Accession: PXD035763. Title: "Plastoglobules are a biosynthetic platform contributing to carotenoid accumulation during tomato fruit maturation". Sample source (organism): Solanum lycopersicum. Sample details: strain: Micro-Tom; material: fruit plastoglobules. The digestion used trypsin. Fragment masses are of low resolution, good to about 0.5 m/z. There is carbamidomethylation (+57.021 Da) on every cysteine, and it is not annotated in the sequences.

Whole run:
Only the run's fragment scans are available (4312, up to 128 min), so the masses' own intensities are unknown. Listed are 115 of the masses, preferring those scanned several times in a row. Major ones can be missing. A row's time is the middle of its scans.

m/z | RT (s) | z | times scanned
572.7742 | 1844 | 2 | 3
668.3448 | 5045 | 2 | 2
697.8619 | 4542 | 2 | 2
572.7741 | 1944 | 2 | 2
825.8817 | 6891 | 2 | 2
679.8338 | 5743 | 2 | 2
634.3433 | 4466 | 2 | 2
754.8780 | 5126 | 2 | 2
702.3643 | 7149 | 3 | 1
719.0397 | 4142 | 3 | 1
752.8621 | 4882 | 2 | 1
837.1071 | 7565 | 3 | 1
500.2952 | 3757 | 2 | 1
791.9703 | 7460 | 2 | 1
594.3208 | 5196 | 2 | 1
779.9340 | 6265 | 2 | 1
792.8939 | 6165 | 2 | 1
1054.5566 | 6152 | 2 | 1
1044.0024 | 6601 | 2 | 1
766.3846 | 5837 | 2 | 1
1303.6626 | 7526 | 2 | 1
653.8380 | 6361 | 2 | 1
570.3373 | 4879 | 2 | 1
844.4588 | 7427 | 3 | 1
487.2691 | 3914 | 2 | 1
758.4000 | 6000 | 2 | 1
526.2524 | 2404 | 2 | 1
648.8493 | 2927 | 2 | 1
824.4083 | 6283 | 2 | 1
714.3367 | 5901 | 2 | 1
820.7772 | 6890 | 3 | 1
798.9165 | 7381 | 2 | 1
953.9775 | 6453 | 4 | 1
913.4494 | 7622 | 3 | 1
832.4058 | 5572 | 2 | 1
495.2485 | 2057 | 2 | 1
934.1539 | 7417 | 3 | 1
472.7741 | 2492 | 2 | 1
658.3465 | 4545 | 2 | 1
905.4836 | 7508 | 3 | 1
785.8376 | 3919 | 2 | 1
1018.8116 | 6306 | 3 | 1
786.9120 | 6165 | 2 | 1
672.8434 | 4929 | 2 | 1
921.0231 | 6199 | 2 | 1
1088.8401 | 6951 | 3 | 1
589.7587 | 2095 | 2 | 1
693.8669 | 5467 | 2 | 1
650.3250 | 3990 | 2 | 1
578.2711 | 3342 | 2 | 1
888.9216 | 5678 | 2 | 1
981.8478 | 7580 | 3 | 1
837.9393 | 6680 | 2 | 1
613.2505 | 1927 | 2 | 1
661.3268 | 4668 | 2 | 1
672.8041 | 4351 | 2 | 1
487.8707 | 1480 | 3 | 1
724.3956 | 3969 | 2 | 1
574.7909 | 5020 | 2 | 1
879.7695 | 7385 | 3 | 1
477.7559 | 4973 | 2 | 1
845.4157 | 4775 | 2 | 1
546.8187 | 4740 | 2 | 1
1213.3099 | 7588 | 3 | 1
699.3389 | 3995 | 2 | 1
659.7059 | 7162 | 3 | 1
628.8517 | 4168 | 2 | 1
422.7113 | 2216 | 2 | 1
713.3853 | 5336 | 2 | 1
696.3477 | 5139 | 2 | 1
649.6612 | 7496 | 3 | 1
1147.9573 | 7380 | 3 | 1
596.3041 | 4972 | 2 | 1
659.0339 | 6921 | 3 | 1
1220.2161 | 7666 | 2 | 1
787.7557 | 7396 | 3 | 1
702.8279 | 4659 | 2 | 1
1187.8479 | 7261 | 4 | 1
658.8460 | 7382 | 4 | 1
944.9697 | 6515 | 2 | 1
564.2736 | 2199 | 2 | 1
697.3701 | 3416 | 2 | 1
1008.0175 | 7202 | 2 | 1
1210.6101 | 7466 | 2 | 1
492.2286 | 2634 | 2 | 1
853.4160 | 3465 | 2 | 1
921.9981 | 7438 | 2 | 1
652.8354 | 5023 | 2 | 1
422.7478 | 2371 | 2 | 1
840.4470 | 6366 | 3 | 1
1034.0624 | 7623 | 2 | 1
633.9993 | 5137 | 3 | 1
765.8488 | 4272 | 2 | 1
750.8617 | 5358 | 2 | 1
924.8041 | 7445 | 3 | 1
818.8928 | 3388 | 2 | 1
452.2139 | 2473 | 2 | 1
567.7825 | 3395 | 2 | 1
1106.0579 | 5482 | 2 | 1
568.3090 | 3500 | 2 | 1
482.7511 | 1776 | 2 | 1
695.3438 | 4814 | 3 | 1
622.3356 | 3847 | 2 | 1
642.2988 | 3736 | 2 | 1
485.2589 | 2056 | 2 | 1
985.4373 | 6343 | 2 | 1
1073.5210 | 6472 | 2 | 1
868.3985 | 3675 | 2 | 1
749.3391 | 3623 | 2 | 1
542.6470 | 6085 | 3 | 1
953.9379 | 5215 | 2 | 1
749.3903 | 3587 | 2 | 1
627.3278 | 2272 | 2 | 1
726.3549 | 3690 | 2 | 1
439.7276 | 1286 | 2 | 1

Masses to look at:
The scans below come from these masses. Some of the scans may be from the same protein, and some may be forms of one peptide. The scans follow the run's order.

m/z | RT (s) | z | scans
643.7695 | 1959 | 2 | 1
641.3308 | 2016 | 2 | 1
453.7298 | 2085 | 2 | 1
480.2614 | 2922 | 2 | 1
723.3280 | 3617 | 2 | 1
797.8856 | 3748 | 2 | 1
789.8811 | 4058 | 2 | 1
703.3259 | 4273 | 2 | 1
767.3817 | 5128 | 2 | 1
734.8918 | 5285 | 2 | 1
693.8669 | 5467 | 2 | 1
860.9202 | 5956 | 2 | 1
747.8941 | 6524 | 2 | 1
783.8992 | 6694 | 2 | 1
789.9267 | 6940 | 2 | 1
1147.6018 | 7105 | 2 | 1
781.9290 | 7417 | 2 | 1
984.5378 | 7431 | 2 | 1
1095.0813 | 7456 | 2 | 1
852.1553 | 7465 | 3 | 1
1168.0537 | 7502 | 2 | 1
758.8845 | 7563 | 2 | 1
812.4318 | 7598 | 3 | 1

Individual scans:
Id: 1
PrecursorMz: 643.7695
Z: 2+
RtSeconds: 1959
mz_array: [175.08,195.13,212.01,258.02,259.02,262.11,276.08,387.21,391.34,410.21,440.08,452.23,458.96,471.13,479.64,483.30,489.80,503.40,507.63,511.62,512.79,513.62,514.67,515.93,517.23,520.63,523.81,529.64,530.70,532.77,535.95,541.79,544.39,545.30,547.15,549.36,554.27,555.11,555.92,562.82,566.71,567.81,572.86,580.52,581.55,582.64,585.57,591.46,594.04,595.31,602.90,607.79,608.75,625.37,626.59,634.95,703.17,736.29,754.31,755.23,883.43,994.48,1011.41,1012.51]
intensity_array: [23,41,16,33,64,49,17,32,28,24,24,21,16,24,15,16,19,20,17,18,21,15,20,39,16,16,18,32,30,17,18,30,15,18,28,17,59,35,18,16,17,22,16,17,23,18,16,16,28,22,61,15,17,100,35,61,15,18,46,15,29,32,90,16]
Interpretation: QM(ox)QEEAYESR (99%)
Fragment assignments: 175.08 y1+, 258.02 b2-H2O+, 259.02 b2-NH3+, 262.11 y2+, 276.08 b2+, 387.21 b3-NH3+, 391.34 y3+, 554.27 y4+, 625.37 y5+, 634.95 precursor-H2O++, 754.31 y6+, 755.23 y6+ iso1, 883.43 y7+, 1011.41 y8+, 1012.51 y8+ iso1

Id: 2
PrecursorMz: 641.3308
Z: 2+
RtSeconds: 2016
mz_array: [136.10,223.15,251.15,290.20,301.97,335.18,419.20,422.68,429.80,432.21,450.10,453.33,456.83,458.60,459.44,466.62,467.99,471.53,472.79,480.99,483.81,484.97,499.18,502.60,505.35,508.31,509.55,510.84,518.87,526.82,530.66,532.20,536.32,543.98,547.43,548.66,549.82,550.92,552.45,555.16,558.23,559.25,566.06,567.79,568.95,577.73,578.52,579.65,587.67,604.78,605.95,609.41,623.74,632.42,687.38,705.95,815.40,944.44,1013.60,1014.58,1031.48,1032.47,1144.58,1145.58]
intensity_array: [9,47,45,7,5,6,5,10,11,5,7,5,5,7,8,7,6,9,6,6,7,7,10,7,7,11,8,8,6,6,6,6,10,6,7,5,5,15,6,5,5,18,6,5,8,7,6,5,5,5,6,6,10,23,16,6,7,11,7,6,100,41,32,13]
Interpretation: HLSEQQPVTSR (99%)
Fragment assignments: 223.15 a2+, 251.15 b2+, 472.79 y8++, 559.25 y5+, 632.42 precursor-H2O++, 687.38 y6+, 815.40 y7+, 944.44 y8+, 1031.48 y9+, 1032.47 y9+ iso1, 1144.58 y10+, 1145.58 y10+ iso1

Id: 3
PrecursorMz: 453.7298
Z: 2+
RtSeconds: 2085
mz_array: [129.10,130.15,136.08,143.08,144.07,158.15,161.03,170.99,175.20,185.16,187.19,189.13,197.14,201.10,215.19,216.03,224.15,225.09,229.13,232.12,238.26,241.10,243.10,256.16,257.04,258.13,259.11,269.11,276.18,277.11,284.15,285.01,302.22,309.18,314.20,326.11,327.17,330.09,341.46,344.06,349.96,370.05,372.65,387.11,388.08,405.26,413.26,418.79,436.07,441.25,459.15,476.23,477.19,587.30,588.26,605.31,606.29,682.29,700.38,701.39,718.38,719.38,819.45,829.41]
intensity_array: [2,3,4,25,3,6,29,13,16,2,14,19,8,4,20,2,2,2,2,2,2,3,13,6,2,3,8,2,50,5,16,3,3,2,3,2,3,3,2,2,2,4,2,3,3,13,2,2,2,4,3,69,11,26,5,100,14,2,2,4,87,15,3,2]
Interpretation: TSLSDEVR (50%); else something unlisted (50%)
Fragment assignments: 158.15 y1-NH3+, 161.03 a2+, 170.99 b2-H2O+, 175.20 y1+, 189.13 b2+, 256.16 y2-H2O+, 284.15 b3-H2O+, 302.22 b3+, 587.30 y5-H2O+, 605.31 y5+, 606.29 y5+ iso1, 700.38 y6-H2O+, 701.39 y6-NH3+, 718.38 y6+, 719.38 y6+ iso1

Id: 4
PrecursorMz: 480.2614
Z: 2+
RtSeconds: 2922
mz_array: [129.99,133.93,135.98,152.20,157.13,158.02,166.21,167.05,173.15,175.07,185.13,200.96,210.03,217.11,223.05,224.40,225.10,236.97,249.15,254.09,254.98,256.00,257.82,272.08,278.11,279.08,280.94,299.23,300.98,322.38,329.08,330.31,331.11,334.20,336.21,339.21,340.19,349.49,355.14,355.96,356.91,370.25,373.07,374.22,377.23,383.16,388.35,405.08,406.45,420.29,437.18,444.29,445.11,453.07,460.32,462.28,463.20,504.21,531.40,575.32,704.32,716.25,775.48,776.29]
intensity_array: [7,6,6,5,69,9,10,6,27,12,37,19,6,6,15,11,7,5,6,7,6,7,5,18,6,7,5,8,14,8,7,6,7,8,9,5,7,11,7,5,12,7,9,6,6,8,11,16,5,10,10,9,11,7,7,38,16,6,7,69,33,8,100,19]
Interpretation: ALAEAVTER (99%)
Fragment assignments: 157.13 a2+, 175.07 y1+, 185.13 b2+, 388.35 y7++, 405.08 y3+, 504.21 y4+, 575.32 y5+, 704.32 y6+, 775.48 y7+, 776.29 y7+ iso1

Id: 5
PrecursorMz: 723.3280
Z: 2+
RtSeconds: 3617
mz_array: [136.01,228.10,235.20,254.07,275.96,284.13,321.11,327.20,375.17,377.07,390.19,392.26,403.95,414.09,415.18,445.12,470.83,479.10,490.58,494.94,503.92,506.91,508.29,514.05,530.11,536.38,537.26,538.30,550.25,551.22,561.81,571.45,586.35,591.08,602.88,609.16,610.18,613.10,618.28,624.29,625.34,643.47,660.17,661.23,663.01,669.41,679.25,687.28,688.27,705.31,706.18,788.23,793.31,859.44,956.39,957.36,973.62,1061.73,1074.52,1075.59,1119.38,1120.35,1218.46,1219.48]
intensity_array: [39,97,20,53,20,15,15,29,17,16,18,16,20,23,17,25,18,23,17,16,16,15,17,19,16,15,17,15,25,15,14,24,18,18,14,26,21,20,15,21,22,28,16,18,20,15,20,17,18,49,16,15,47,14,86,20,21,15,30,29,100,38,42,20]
Interpretation: LNVYYNEASCGR (50%); else INVYYNEASCGR (50%)
Fragment assignments for the leading candidate: 136.01 Imm-Y, 228.10 b2+, 327.20 b3+, 392.26 y3+, 479.10 y4+, 550.25 y5+, 625.34 a5+, 661.23 y6-H2O+, 679.25 y6+, 793.31 y7+, 956.39 y8+, 957.36 y8+ iso1, 1119.38 y9+, 1120.35 y9+ iso1, 1218.46 y10+, 1219.48 y10+ iso1

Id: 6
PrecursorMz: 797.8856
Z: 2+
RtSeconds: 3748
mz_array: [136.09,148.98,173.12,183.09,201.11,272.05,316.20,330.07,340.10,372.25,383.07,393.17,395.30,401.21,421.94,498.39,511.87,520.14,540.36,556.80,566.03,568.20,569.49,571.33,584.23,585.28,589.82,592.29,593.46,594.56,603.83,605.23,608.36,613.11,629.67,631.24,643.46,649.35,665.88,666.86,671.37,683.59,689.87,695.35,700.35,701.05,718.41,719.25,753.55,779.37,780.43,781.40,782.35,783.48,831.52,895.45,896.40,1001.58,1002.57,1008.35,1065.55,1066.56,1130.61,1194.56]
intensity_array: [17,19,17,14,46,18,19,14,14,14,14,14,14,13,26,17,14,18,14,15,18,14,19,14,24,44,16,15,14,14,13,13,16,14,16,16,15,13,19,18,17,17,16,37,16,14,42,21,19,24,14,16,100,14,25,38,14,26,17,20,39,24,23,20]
Interpretation: EAAEEGLISSSQM(ox)VK (99%)
Fragment assignments: 173.12 a2+, 183.09 b2-H2O+, 201.11 b2+, 272.05 b3+, 383.07 b4-H2O+, 393.17 y3+, 401.21 b4+, 608.36 y5+, 695.35 y6+, 700.35 b7+, 782.35 y7+, 783.48 y7+ iso1, 895.45 y8+, 896.40 y8+ iso1, 1065.55 y10+, 1066.56 y10+ iso1, 1194.56 y11+

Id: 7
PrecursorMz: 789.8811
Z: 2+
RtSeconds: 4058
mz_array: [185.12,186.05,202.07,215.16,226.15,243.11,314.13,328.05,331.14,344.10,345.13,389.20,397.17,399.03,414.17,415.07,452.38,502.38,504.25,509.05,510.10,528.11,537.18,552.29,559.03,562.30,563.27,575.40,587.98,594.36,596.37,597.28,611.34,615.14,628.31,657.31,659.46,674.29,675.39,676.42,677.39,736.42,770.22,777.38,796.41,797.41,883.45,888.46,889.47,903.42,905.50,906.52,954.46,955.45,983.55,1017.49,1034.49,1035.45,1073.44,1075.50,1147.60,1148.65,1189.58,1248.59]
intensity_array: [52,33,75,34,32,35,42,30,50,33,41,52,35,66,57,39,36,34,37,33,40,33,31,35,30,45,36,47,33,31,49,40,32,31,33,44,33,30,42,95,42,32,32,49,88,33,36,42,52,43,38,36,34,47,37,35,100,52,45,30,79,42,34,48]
Interpretation: SNETLEQTTADLEK (99%)
Fragment assignments: 202.07 b2+, 314.13 b3-NH3+, 331.14 b3+, 389.20 y3+, 414.17 b4-H2O+, 504.25 y4+, 575.40 y5+, 657.31 b6-NH3+, 674.29 b6+, 676.42 y6+, 677.39 y6+ iso1, 777.38 y7+, 903.42 b8+, 905.50 y8+, 1034.49 y9+, 1035.45 y9+ iso1, 1075.50 b10+, 1147.60 y10+, 1148.65 y10+ iso1, 1248.59 y11+

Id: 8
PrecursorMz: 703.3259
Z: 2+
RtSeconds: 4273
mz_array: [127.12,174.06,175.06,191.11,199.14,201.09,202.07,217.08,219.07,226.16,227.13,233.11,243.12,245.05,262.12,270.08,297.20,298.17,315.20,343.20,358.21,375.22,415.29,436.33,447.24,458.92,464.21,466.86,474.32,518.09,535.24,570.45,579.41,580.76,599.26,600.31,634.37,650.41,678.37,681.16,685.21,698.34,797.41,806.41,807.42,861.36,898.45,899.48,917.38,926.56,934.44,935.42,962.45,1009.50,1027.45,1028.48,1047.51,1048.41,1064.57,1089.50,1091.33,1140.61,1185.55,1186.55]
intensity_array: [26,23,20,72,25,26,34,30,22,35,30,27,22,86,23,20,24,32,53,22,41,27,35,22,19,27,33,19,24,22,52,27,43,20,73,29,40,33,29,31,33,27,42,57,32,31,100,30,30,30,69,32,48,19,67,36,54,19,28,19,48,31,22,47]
Interpretation: NSLETYVYNM(ox)R (99%)
Fragment assignments: 174.06 a2+, 202.07 b2+, 297.20 b3-H2O+, 298.17 b3-NH3+, 315.20 b3+, 436.33 y3+, 599.26 y4+, 600.31 y4+ iso1, 698.34 y5+, 861.36 y6+, 962.45 y7+, 1091.33 y8+

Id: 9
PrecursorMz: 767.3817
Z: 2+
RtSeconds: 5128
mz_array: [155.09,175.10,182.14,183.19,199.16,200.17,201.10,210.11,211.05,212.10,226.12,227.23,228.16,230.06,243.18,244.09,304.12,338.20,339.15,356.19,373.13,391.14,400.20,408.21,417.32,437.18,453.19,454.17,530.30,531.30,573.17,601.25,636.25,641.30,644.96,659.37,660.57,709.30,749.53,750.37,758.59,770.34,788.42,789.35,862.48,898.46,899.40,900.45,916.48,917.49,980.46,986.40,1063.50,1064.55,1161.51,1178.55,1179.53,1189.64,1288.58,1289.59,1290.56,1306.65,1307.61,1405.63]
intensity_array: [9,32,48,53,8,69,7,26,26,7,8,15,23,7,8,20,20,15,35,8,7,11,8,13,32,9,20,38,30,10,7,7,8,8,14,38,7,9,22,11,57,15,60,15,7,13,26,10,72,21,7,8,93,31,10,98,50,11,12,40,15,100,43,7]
Interpretation: QVQDFQEEILER (99%)
Fragment assignments: 175.10 y1+, 200.17 a2+, 210.11 b2-H2O+, 228.16 b2+, 304.12 y2+, 338.20 b3-H2O+, 339.15 b3-NH3+, 356.19 b3+, 400.20 y3-NH3+, 417.32 y3+, 453.19 b4-H2O+, 454.17 b4-NH3+, 530.30 y4+, 531.30 y4+ iso1, 601.25 b5-NH3+, 641.30 y5-H2O+, 644.96 y10-H2O++, 659.37 y5+, 758.59 precursor-H2O++, 770.34 y6-H2O+, 788.42 y6+, 789.35 y6+ iso1, 898.46 y7-H2O+, 899.40 y7-NH3+, 900.45 y7-NH3+ iso1, 916.48 y7+, 917.49 y7+ iso1, 986.40 b8-H2O+, 1063.50 y8+, 1064.55 y8+ iso1, 1161.51 y9-NH3+, 1178.55 y9+, 1179.53 y9+ iso1, 1288.58 y10-H2O+, 1289.59 y10-NH3+, 1290.56 y10-NH3+ iso1, 1306.65 y10+, 1307.61 y10+ iso1, 1405.63 y11+

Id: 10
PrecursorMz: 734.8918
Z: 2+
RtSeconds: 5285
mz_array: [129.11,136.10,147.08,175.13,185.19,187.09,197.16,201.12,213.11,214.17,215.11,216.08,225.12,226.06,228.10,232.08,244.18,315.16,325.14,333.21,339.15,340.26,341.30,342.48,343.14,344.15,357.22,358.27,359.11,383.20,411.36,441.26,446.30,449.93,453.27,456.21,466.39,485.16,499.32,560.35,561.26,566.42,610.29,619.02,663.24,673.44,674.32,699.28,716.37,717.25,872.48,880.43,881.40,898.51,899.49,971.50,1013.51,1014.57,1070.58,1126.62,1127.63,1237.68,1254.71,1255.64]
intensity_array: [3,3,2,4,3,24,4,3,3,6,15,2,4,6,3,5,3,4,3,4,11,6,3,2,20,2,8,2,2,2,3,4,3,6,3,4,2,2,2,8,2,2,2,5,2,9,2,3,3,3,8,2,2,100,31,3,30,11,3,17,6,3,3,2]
Interpretation: DVQIDPQINLSAR (99%)
Fragment assignments: 175.13 y1+, 187.09 a2+, 197.16 b2-H2O+, 215.11 b2+, 228.10 y2-H2O+, 325.14 b3-H2O+, 333.21 y3+, 343.14 b3+, 446.30 y4+, 456.21 b4+, 560.35 y5+, 561.26 y5+ iso1, 673.44 y6+, 674.32 y6+ iso1, 880.43 y8-H2O+, 898.51 y8+, 899.49 y8+ iso1, 1013.51 y9+, 1014.57 y9+ iso1, 1126.62 y10+, 1127.63 y10+ iso1, 1237.68 y11-NH3+, 1254.71 y11+, 1255.64 y11+ iso1

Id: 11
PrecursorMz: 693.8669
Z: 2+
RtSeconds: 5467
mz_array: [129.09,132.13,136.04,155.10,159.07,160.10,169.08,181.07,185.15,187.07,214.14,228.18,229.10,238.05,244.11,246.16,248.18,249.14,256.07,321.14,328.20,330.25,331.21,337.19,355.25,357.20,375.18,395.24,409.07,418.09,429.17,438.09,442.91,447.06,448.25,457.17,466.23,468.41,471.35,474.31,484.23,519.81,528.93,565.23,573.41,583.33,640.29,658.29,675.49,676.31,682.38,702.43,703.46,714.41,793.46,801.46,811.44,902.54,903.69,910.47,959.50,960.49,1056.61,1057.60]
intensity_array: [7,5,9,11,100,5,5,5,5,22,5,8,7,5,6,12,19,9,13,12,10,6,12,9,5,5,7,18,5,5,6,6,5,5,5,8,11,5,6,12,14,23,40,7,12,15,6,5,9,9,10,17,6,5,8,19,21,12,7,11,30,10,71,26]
Interpretation: SGWPGTVEVVEVK (99%)
Fragment assignments: 129.09 y1-H2O+, 159.07 Imm-W, 228.18 y2-H2O+, 246.16 y2+, 331.21 b3+, 357.20 y3-H2O+, 375.18 y3+, 474.31 y4+, 519.81 y10-H2O++, 528.93 y10++, 573.41 y5+, 702.43 y6+, 703.46 y6+ iso1, 801.46 y7+, 902.54 y8+, 903.69 y8+ iso1, 959.50 y9+, 960.49 y9+ iso1, 1056.61 y10+, 1057.60 y10+ iso1

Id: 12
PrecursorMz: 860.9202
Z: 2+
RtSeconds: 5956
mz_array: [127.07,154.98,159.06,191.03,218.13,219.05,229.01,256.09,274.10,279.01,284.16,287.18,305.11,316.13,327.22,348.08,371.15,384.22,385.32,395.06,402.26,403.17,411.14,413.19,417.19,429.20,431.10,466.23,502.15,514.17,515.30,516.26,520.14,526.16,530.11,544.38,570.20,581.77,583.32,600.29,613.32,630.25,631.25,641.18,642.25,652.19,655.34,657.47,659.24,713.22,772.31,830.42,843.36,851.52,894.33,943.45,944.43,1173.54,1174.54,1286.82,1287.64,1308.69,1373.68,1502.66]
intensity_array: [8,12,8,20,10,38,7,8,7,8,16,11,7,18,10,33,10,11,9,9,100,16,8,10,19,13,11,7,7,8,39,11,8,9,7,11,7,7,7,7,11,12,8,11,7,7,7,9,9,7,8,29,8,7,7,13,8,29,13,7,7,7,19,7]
Interpretation: M(ox)AESIDDLSLDIPSAK (99%)
Fragment assignments: 191.03 a2+, 218.13 y2+, 219.05 b2+, 287.18 y3-H2O+, 305.11 y3+, 348.08 b3+, 384.22 y4-H2O+, 402.26 y4+, 403.17 y4+ iso1, 417.19 b4-H2O+, 515.30 y5+, 516.26 y5+ iso1, 520.14 a5+, 530.11 b5-H2O+, 613.32 y6-NH3+, 630.25 y6+, 830.42 y8+, 943.45 y9+, 944.43 y9+ iso1, 1173.54 y11+, 1174.54 y11+ iso1, 1286.82 y12+, 1373.68 y13+, 1502.66 y14+

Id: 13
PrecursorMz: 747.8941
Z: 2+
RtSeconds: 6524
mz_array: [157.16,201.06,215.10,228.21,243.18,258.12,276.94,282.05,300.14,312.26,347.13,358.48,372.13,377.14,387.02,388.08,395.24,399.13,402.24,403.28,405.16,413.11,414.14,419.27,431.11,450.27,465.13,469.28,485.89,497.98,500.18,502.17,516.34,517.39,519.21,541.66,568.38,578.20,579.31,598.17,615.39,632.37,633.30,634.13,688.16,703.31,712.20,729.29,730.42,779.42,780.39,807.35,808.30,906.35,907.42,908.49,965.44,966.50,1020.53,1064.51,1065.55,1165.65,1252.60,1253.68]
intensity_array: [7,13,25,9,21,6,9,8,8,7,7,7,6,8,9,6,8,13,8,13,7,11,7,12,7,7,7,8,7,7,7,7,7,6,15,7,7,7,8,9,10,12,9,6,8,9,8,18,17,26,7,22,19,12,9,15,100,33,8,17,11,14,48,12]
Interpretation: IESTVGEFLSTVGR (99%)
Fragment assignments: 157.16 y1-H2O+, 215.10 a2+ or y2-NH3+, 243.18 b2+, 312.26 b3-H2O+, 403.28 a4+, 413.11 b4-H2O+, 431.11 b4+, 519.21 y5+, 615.39 y6-NH3+, 632.37 y6+, 779.42 y7+, 780.39 y7+ iso1, 908.49 y8+, 965.44 y9+, 966.50 y9+ iso1, 1064.51 y10+, 1065.55 y10+ iso1, 1165.65 y11+, 1252.60 y12+, 1253.68 y12+ iso1

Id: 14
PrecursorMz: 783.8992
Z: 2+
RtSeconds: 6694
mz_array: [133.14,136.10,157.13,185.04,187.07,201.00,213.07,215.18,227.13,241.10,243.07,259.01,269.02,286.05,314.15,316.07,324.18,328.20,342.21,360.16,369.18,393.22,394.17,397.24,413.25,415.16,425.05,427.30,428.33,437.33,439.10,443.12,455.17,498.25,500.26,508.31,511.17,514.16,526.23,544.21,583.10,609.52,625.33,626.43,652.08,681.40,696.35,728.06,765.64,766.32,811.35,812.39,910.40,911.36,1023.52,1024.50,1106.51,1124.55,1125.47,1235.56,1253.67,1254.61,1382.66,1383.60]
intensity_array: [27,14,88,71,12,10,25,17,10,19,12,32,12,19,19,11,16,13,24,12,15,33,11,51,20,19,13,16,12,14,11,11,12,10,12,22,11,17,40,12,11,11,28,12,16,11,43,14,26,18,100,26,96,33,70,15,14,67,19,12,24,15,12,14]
Interpretation: ALEETLVDAVESYK (99%)
Fragment assignments: 136.10 Imm-Y, 157.13 a2+, 185.04 b2+, 314.15 b3+, 397.24 y3+, 415.16 a4+, 443.12 b4+, 508.31 y4-H2O+, 526.23 y4+, 544.21 b5+, 625.33 y5+, 626.43 y5+ iso1, 696.35 y6+, 811.35 y7+, 812.39 y7+ iso1, 910.40 y8+, 911.36 y8+ iso1, 1023.52 y9+, 1024.50 y9+ iso1, 1124.55 y10+, 1125.47 y10+ iso1, 1235.56 y11-H2O+, 1253.67 y11+, 1254.61 y11+ iso1, 1382.66 y12+

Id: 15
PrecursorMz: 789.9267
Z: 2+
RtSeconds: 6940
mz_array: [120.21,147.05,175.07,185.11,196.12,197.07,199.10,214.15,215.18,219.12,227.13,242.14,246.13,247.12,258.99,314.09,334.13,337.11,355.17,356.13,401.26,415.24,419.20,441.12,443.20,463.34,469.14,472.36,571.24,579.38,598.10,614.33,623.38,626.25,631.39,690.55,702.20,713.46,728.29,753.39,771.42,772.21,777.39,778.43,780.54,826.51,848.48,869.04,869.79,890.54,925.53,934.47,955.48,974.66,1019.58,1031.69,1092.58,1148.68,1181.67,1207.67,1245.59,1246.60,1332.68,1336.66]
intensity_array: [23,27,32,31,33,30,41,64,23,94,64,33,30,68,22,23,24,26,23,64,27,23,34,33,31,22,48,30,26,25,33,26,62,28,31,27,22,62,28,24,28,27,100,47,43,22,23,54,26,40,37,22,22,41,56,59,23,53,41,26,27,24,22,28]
Interpretation: VFSPEEISAM(ox)ILVK (99%)
Fragment assignments: 120.21 Imm-F, 147.05 y1+, 219.12 a2+, 246.13 y2+, 247.12 b2+, 334.13 b3+, 472.36 y4+, 614.33 y11-H2O++, 623.38 y11++, 690.55 y6+, 777.39 y7+, 778.43 y7+ iso1, 890.54 y8+, 1019.58 y9+, 1148.68 y10+, 1245.59 y11+, 1246.60 y11+ iso1, 1332.68 y12+

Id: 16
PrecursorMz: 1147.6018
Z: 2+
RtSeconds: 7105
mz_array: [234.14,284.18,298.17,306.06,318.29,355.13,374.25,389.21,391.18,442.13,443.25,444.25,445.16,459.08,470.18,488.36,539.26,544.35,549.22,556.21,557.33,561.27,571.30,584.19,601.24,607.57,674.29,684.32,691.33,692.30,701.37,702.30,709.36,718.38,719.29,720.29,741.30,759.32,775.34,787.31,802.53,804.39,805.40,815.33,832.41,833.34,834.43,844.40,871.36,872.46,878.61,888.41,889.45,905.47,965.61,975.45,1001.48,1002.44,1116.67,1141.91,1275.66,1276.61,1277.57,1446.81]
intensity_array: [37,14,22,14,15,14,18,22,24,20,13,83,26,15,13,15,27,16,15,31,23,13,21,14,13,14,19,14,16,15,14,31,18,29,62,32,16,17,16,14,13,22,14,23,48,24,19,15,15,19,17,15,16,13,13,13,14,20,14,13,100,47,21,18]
Interpretation: FTGITSELGIPADSANYIPISK (99%)
Fragment assignments: 234.14 y2+, 306.06 b3+, 391.18 a4+, 444.25 y4+, 445.16 y4+ iso1, 557.33 y5+, 718.38 b7-H2O+, 834.43 y7+, 844.40 y16++, 888.41 b9-H2O+ or y8-NH3+, 905.47 y8+, 975.45 y9-NH3+, 1001.48 b10-H2O+, 1116.67 b11+, 1275.66 y12+, 1276.61 y12+ iso1

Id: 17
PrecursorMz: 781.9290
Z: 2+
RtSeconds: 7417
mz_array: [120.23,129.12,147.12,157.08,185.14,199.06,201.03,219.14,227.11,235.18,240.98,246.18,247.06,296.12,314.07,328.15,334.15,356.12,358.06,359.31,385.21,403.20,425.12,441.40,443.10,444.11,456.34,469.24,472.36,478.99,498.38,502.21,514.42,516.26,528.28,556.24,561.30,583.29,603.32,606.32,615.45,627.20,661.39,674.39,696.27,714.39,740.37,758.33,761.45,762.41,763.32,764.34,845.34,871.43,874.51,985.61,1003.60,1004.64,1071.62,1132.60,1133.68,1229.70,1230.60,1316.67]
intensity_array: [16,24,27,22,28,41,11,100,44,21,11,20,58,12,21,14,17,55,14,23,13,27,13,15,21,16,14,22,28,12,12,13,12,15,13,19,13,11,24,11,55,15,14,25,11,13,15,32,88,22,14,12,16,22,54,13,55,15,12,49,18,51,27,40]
Relative to scan 15, this peptide measures about 16.00 Da lighter. Recurring here: that scan's b2+, b3+, y1+, y2+ and y4+. Moved by the same mass: that scan's y6+ to 674.39, y7+ to 761.45, y8+ to 874.51, y9+ to 1003.60, y10+ to 1132.60.
Interpretation: VFSPEEISAMILVK (99%)
Fragment assignments: 129.12 y1-H2O+, 147.12 y1+, 219.14 a2+, 246.18 y2+, 247.06 b2+, 334.15 b3+, 359.31 y3+, 403.20 a4+, 472.36 y4+, 502.21 y9++, 603.32 y5+, 615.45 y11++, 661.39 a6+, 674.39 y6+, 761.45 y7+, 762.41 y7+ iso1, 871.43 b8-H2O+, 874.51 y8+, 1003.60 y9+, 1004.64 y9+ iso1, 1132.60 y10+, 1133.68 y10+ iso1, 1229.70 y11+, 1230.60 y11+ iso1, 1316.67 y12+

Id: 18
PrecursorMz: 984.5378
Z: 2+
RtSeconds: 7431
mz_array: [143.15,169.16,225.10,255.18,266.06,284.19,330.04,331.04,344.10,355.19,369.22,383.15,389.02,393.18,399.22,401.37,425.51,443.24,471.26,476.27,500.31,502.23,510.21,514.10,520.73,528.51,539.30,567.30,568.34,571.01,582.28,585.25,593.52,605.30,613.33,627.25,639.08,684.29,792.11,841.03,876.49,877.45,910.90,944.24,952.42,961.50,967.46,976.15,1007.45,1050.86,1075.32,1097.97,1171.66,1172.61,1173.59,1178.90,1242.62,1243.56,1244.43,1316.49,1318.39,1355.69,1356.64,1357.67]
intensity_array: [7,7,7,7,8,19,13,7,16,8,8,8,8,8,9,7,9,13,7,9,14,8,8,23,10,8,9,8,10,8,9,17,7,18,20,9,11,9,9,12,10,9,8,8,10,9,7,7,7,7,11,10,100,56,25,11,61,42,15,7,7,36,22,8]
Interpretation: AVIDDVLAPLNLEEITSR (99%)
Fragment assignments: 143.15 a2+, 266.06 b3-H2O+, 284.19 b3+, 399.22 b4+, 476.27 y4+, 514.10 b5+, 585.25 a6+, 605.30 y5+, 613.33 b6+, 876.49 b9-H2O+, 961.50 y8+, 1007.45 b10+, 1171.66 y10+, 1172.61 y10+ iso1, 1242.62 y11+, 1243.56 y11+ iso1, 1355.69 y12+, 1356.64 y12+ iso1

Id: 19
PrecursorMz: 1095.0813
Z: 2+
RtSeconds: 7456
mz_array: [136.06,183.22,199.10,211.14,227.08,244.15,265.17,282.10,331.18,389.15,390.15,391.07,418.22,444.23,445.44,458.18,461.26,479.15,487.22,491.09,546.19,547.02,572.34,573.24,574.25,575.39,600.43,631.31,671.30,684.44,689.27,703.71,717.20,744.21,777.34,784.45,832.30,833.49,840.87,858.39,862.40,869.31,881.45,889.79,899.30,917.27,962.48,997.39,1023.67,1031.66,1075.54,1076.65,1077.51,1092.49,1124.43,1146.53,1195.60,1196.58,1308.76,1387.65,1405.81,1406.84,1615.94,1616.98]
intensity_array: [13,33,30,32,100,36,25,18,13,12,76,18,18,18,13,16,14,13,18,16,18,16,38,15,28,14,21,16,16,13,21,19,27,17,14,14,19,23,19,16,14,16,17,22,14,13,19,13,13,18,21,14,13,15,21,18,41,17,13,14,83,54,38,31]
Interpretation: LAPEYPLPIAYEDSWLALK (50%); else LAPEYPLPIAYEDSWIALK (50%)
Fragment assignments for the leading candidate: 136.06 Imm-Y, 282.10 b3+, 331.18 y3+, 444.23 y4+, 546.19 a5+, 574.25 b5+, 575.39 b5+ iso1, 671.30 b6+, 717.20 y6+, 784.45 b7+, 832.30 y7+, 881.45 b8+, 1124.43 y9+, 1195.60 y10+, 1196.58 y10+ iso1, 1308.76 y11+, 1387.65 y12-H2O+, 1405.81 y12+, 1406.84 y12+ iso1, 1615.94 y14+, 1616.98 y14+ iso1

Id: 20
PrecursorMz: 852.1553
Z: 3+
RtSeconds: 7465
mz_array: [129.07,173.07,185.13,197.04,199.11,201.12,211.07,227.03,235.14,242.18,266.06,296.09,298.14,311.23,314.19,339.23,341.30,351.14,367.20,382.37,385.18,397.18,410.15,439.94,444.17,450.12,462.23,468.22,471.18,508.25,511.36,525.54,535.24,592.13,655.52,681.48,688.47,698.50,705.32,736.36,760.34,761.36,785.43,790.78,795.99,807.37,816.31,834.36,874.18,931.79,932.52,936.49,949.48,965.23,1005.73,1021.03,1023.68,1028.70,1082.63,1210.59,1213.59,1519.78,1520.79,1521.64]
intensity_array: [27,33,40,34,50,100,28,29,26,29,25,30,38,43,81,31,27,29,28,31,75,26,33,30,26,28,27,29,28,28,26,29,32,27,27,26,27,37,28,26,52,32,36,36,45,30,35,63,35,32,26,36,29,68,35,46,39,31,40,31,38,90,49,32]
Interpretation: SLLALQGPLAAPVLQYLTKDDLSK (99%)
Fragment assignments: 129.07 y1-H2O+, 173.07 a2+, 201.12 b2+, 296.09 b3-H2O+, 314.19 b3+, 367.20 b4-H2O+, 385.18 b4+, 444.17 y4-H2O+, 462.23 y4+, 705.32 y6+, 760.34 y13++, 785.43 y22+++, 795.99 y14++, 936.49 y17++, 965.23 y18++, 1082.63 y9+, 1210.59 y10+, 1519.78 y13+, 1520.79 y13+ iso1

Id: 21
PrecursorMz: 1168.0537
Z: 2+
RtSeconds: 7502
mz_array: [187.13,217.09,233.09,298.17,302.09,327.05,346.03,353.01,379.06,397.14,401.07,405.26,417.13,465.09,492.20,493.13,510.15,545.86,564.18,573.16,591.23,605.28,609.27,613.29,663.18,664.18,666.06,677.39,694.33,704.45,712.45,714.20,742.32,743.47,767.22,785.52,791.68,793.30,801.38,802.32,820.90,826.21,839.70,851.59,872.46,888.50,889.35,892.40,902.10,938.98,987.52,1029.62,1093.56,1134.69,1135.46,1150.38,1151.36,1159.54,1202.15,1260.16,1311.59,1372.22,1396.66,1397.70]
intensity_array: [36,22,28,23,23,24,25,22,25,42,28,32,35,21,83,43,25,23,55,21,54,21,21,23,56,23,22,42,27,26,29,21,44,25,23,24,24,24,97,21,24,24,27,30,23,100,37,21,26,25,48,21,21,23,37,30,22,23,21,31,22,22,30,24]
Interpretation: IFDDDAVYDFFVSPIVSEEK (99%)
Fragment assignments: 233.09 a2+, 405.26 y3+, 492.20 y4+, 591.23 y5+, 677.39 b6+, 704.45 y6+, 801.38 y7+, 802.32 y7+ iso1, 888.50 y8+, 889.35 y8+ iso1, 987.52 y9+, 1134.69 y10+, 1396.66 y12+, 1397.70 y12+ iso1

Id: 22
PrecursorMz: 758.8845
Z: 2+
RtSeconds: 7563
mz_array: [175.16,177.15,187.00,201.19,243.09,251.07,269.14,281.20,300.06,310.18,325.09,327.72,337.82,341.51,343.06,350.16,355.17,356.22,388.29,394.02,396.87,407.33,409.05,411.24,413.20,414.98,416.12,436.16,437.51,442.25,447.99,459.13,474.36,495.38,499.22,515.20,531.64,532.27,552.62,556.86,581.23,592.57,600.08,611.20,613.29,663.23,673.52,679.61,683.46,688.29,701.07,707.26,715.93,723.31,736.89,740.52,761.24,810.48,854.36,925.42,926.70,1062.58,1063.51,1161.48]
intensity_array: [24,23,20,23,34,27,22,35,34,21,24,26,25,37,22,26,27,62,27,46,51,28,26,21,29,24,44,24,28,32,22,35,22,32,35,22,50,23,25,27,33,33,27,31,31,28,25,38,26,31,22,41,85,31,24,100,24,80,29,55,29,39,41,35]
Interpretation: (ac)-AEIVHDFFPLMR (99%)
Fragment assignments: 175.16 y1+, 243.09 b2+, 356.22 b3+, 581.23 y9++, 663.23 y5+, 707.26 b6+, 810.48 y6+, 854.36 b7+, 925.42 y7+, 1062.58 y8+, 1161.48 y9+

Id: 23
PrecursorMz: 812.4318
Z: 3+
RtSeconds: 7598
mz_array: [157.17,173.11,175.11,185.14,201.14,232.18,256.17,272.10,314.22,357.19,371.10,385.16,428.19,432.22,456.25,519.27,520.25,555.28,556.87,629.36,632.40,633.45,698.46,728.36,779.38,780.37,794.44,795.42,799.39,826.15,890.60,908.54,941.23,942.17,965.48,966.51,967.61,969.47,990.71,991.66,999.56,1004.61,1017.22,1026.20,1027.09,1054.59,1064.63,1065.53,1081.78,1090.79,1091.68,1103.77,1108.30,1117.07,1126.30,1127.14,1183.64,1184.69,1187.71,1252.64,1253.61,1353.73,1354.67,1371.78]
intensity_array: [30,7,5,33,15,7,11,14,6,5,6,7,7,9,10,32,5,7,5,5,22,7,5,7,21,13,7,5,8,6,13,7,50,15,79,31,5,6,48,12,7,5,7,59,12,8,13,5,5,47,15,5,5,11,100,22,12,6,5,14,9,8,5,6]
Against scan 13, the neutral mass is about 940.50 Da heavier. The peaks in common include that scan's y5+, y6+, y7+, y8+, y9+, y10+ and y12+. Moved by the same mass: that scan's b2+ to 1183.64 (b11+ here), b4+ to 1371.78 (b13+ here).
Interpretation: ALAEAVTERIESTVGEFLSTVGR (99%)
Fragment assignments: 157.17 a2+, 175.11 y1+, 185.14 b2+, 232.18 y2+, 256.17 b3+, 314.22 y3-NH3+, 357.19 a4+, 385.16 b4+, 432.22 y4+, 456.25 b5+, 519.27 y5+, 520.25 y5+ iso1, 555.28 b6+, 632.40 y6+, 633.45 y6+ iso1, 779.38 y7+, 780.37 y7+ iso1, 826.15 y15++, 890.60 y16++, 908.54 y8+, 941.23 y17++, 965.48 y9+, 966.51 y9+ iso1, 990.71 y18++, 1017.22 y19-H2O++, 1026.20 y19++, 1054.59 b10+, 1064.63 y10+, 1065.53 y10+ iso1, 1090.79 y20++, 1117.07 y21-H2O++, 1126.30 y21++, 1183.64 b11+, 1184.69 b11+ iso1, 1252.64 y12+, 1253.61 y12+ iso1, 1353.73 b13-H2O+, 1371.78 b13+

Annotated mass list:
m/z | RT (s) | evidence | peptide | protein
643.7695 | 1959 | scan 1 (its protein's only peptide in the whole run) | QM(ox)QEEAYESR | GYF domain-containing protein (A0A3Q7IV10) (rests on one peptide)
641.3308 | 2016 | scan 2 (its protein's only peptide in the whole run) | HLSEQQPVTSR | Phosphatidylinositol-specific phospholipase C X domain-containing protein (A0A3Q7EVV0) (rests on one peptide)
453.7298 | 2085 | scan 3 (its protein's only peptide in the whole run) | TSLSDEVR (only a guess) | Exocyst subunit Exo70 family protein (A0A3Q7GGJ3), if the peptide is right (rests on one peptide)
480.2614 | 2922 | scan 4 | ALAEAVTER | Uncharacterized protein (A0A3Q7I4X2)
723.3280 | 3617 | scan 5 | LNVYYNEASCGR (I or L uncertain) | Tubulin beta chain (A0A3Q7GRM6)
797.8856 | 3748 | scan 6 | EAAEEGLISSSQM(ox)VK | MI domain-containing protein (A0A3Q7FR28)
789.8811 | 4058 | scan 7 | SNETLEQTTADLEK | ATP synthase delta chain, chloroplastic (A0A3Q7JX44)
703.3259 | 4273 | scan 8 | NSLETYVYNM(ox)R | a variant or close relative of Luminal-binding protein (P49118)
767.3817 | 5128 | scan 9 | QVQDFQEEILER | Uncharacterized protein (A0A3Q7I4X2)
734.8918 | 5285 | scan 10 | DVQIDPQINLSAR | Alpha/beta hydrolase fold-3 domain-containing protein (A0A3Q7ESN2)
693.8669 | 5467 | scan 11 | SGWPGTVEVVEVK | Alpha/beta hydrolase fold-3 domain-containing protein (A0A3Q7ESN2)
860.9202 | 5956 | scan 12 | M(ox)AESIDDLSLDIPSAK | MI domain-containing protein (A0A3Q7FR28)
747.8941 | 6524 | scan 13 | IESTVGEFLSTVGR | Uncharacterized protein (A0A3Q7I4X2)
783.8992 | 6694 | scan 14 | ALEETLVDAVESYK | Dihydroflavonol 4-reductase (A0A3Q7G8S3)
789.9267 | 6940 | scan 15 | VFSPEEISAM(ox)ILVK | a variant or close relative of Luminal-binding protein (P49118)
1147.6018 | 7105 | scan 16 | FTGITSELGIPADSANYIPISK | Dihydroflavonol 4-reductase (A0A3Q7G8S3)
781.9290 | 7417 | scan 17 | VFSPEEISAMILVK | a variant or close relative of Luminal-binding protein (P49118)
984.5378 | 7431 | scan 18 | AVIDDVLAPLNLEEITSR | MI domain-containing protein (A0A3Q7FR28)
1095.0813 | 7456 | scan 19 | LAPEYPLPIAYEDSWLALK (I or L uncertain) | Alpha/beta hydrolase fold-3 domain-containing protein (A0A3Q7ESN2)
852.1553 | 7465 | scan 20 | SLLALQGPLAAPVLQYLTKDDLSK | Aminomethyltransferase (A0A3Q7F579)
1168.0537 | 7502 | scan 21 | IFDDDAVYDFFVSPIVSEEK | ATP synthase delta chain, chloroplastic (A0A3Q7JX44)
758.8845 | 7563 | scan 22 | (ac)-AEIVHDFFPLMR | Alpha/beta hydrolase fold-3 domain-containing protein (A0A3Q7ESN2)
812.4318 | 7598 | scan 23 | ALAEAVTERIESTVGEFLSTVGR | Uncharacterized protein (A0A3Q7I4X2)

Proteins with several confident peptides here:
- Scans 4, 9, 13 and 23: 4 peptides of Uncharacterized protein (A0A3Q7I4X2). These scans cover residues 103-125 and 133-144 of its 207 residues.
- Scans 6, 12 and 18: 3 peptides of MI domain-containing protein (A0A3Q7FR28). These scans cover residues 358-372, 377-392 and 537-554 of its 715 residues.
- Scans 7 and 21: 2 peptides of ATP synthase delta chain, chloroplastic (A0A3Q7JX44). These scans cover residues 81-94 and 98-117 of its 250 residues.
- Scans 8, 15 and 17: 2 peptides of Luminal-binding protein (P49118) or of its close relatives.
- Scans 10, 11, 19 and 22: 4 peptides of Alpha/beta hydrolase fold-3 domain-containing protein (A0A3Q7ESN2). These scans cover residues 827-838, 933-951, 1092-1104 and 1208-1220 of its 2373 residues.
- Scans 14 and 16: 2 peptides of Dihydroflavonol 4-reductase (A0A3Q7G8S3). These scans cover residues 188-209 and 783-796 of its 802 residues.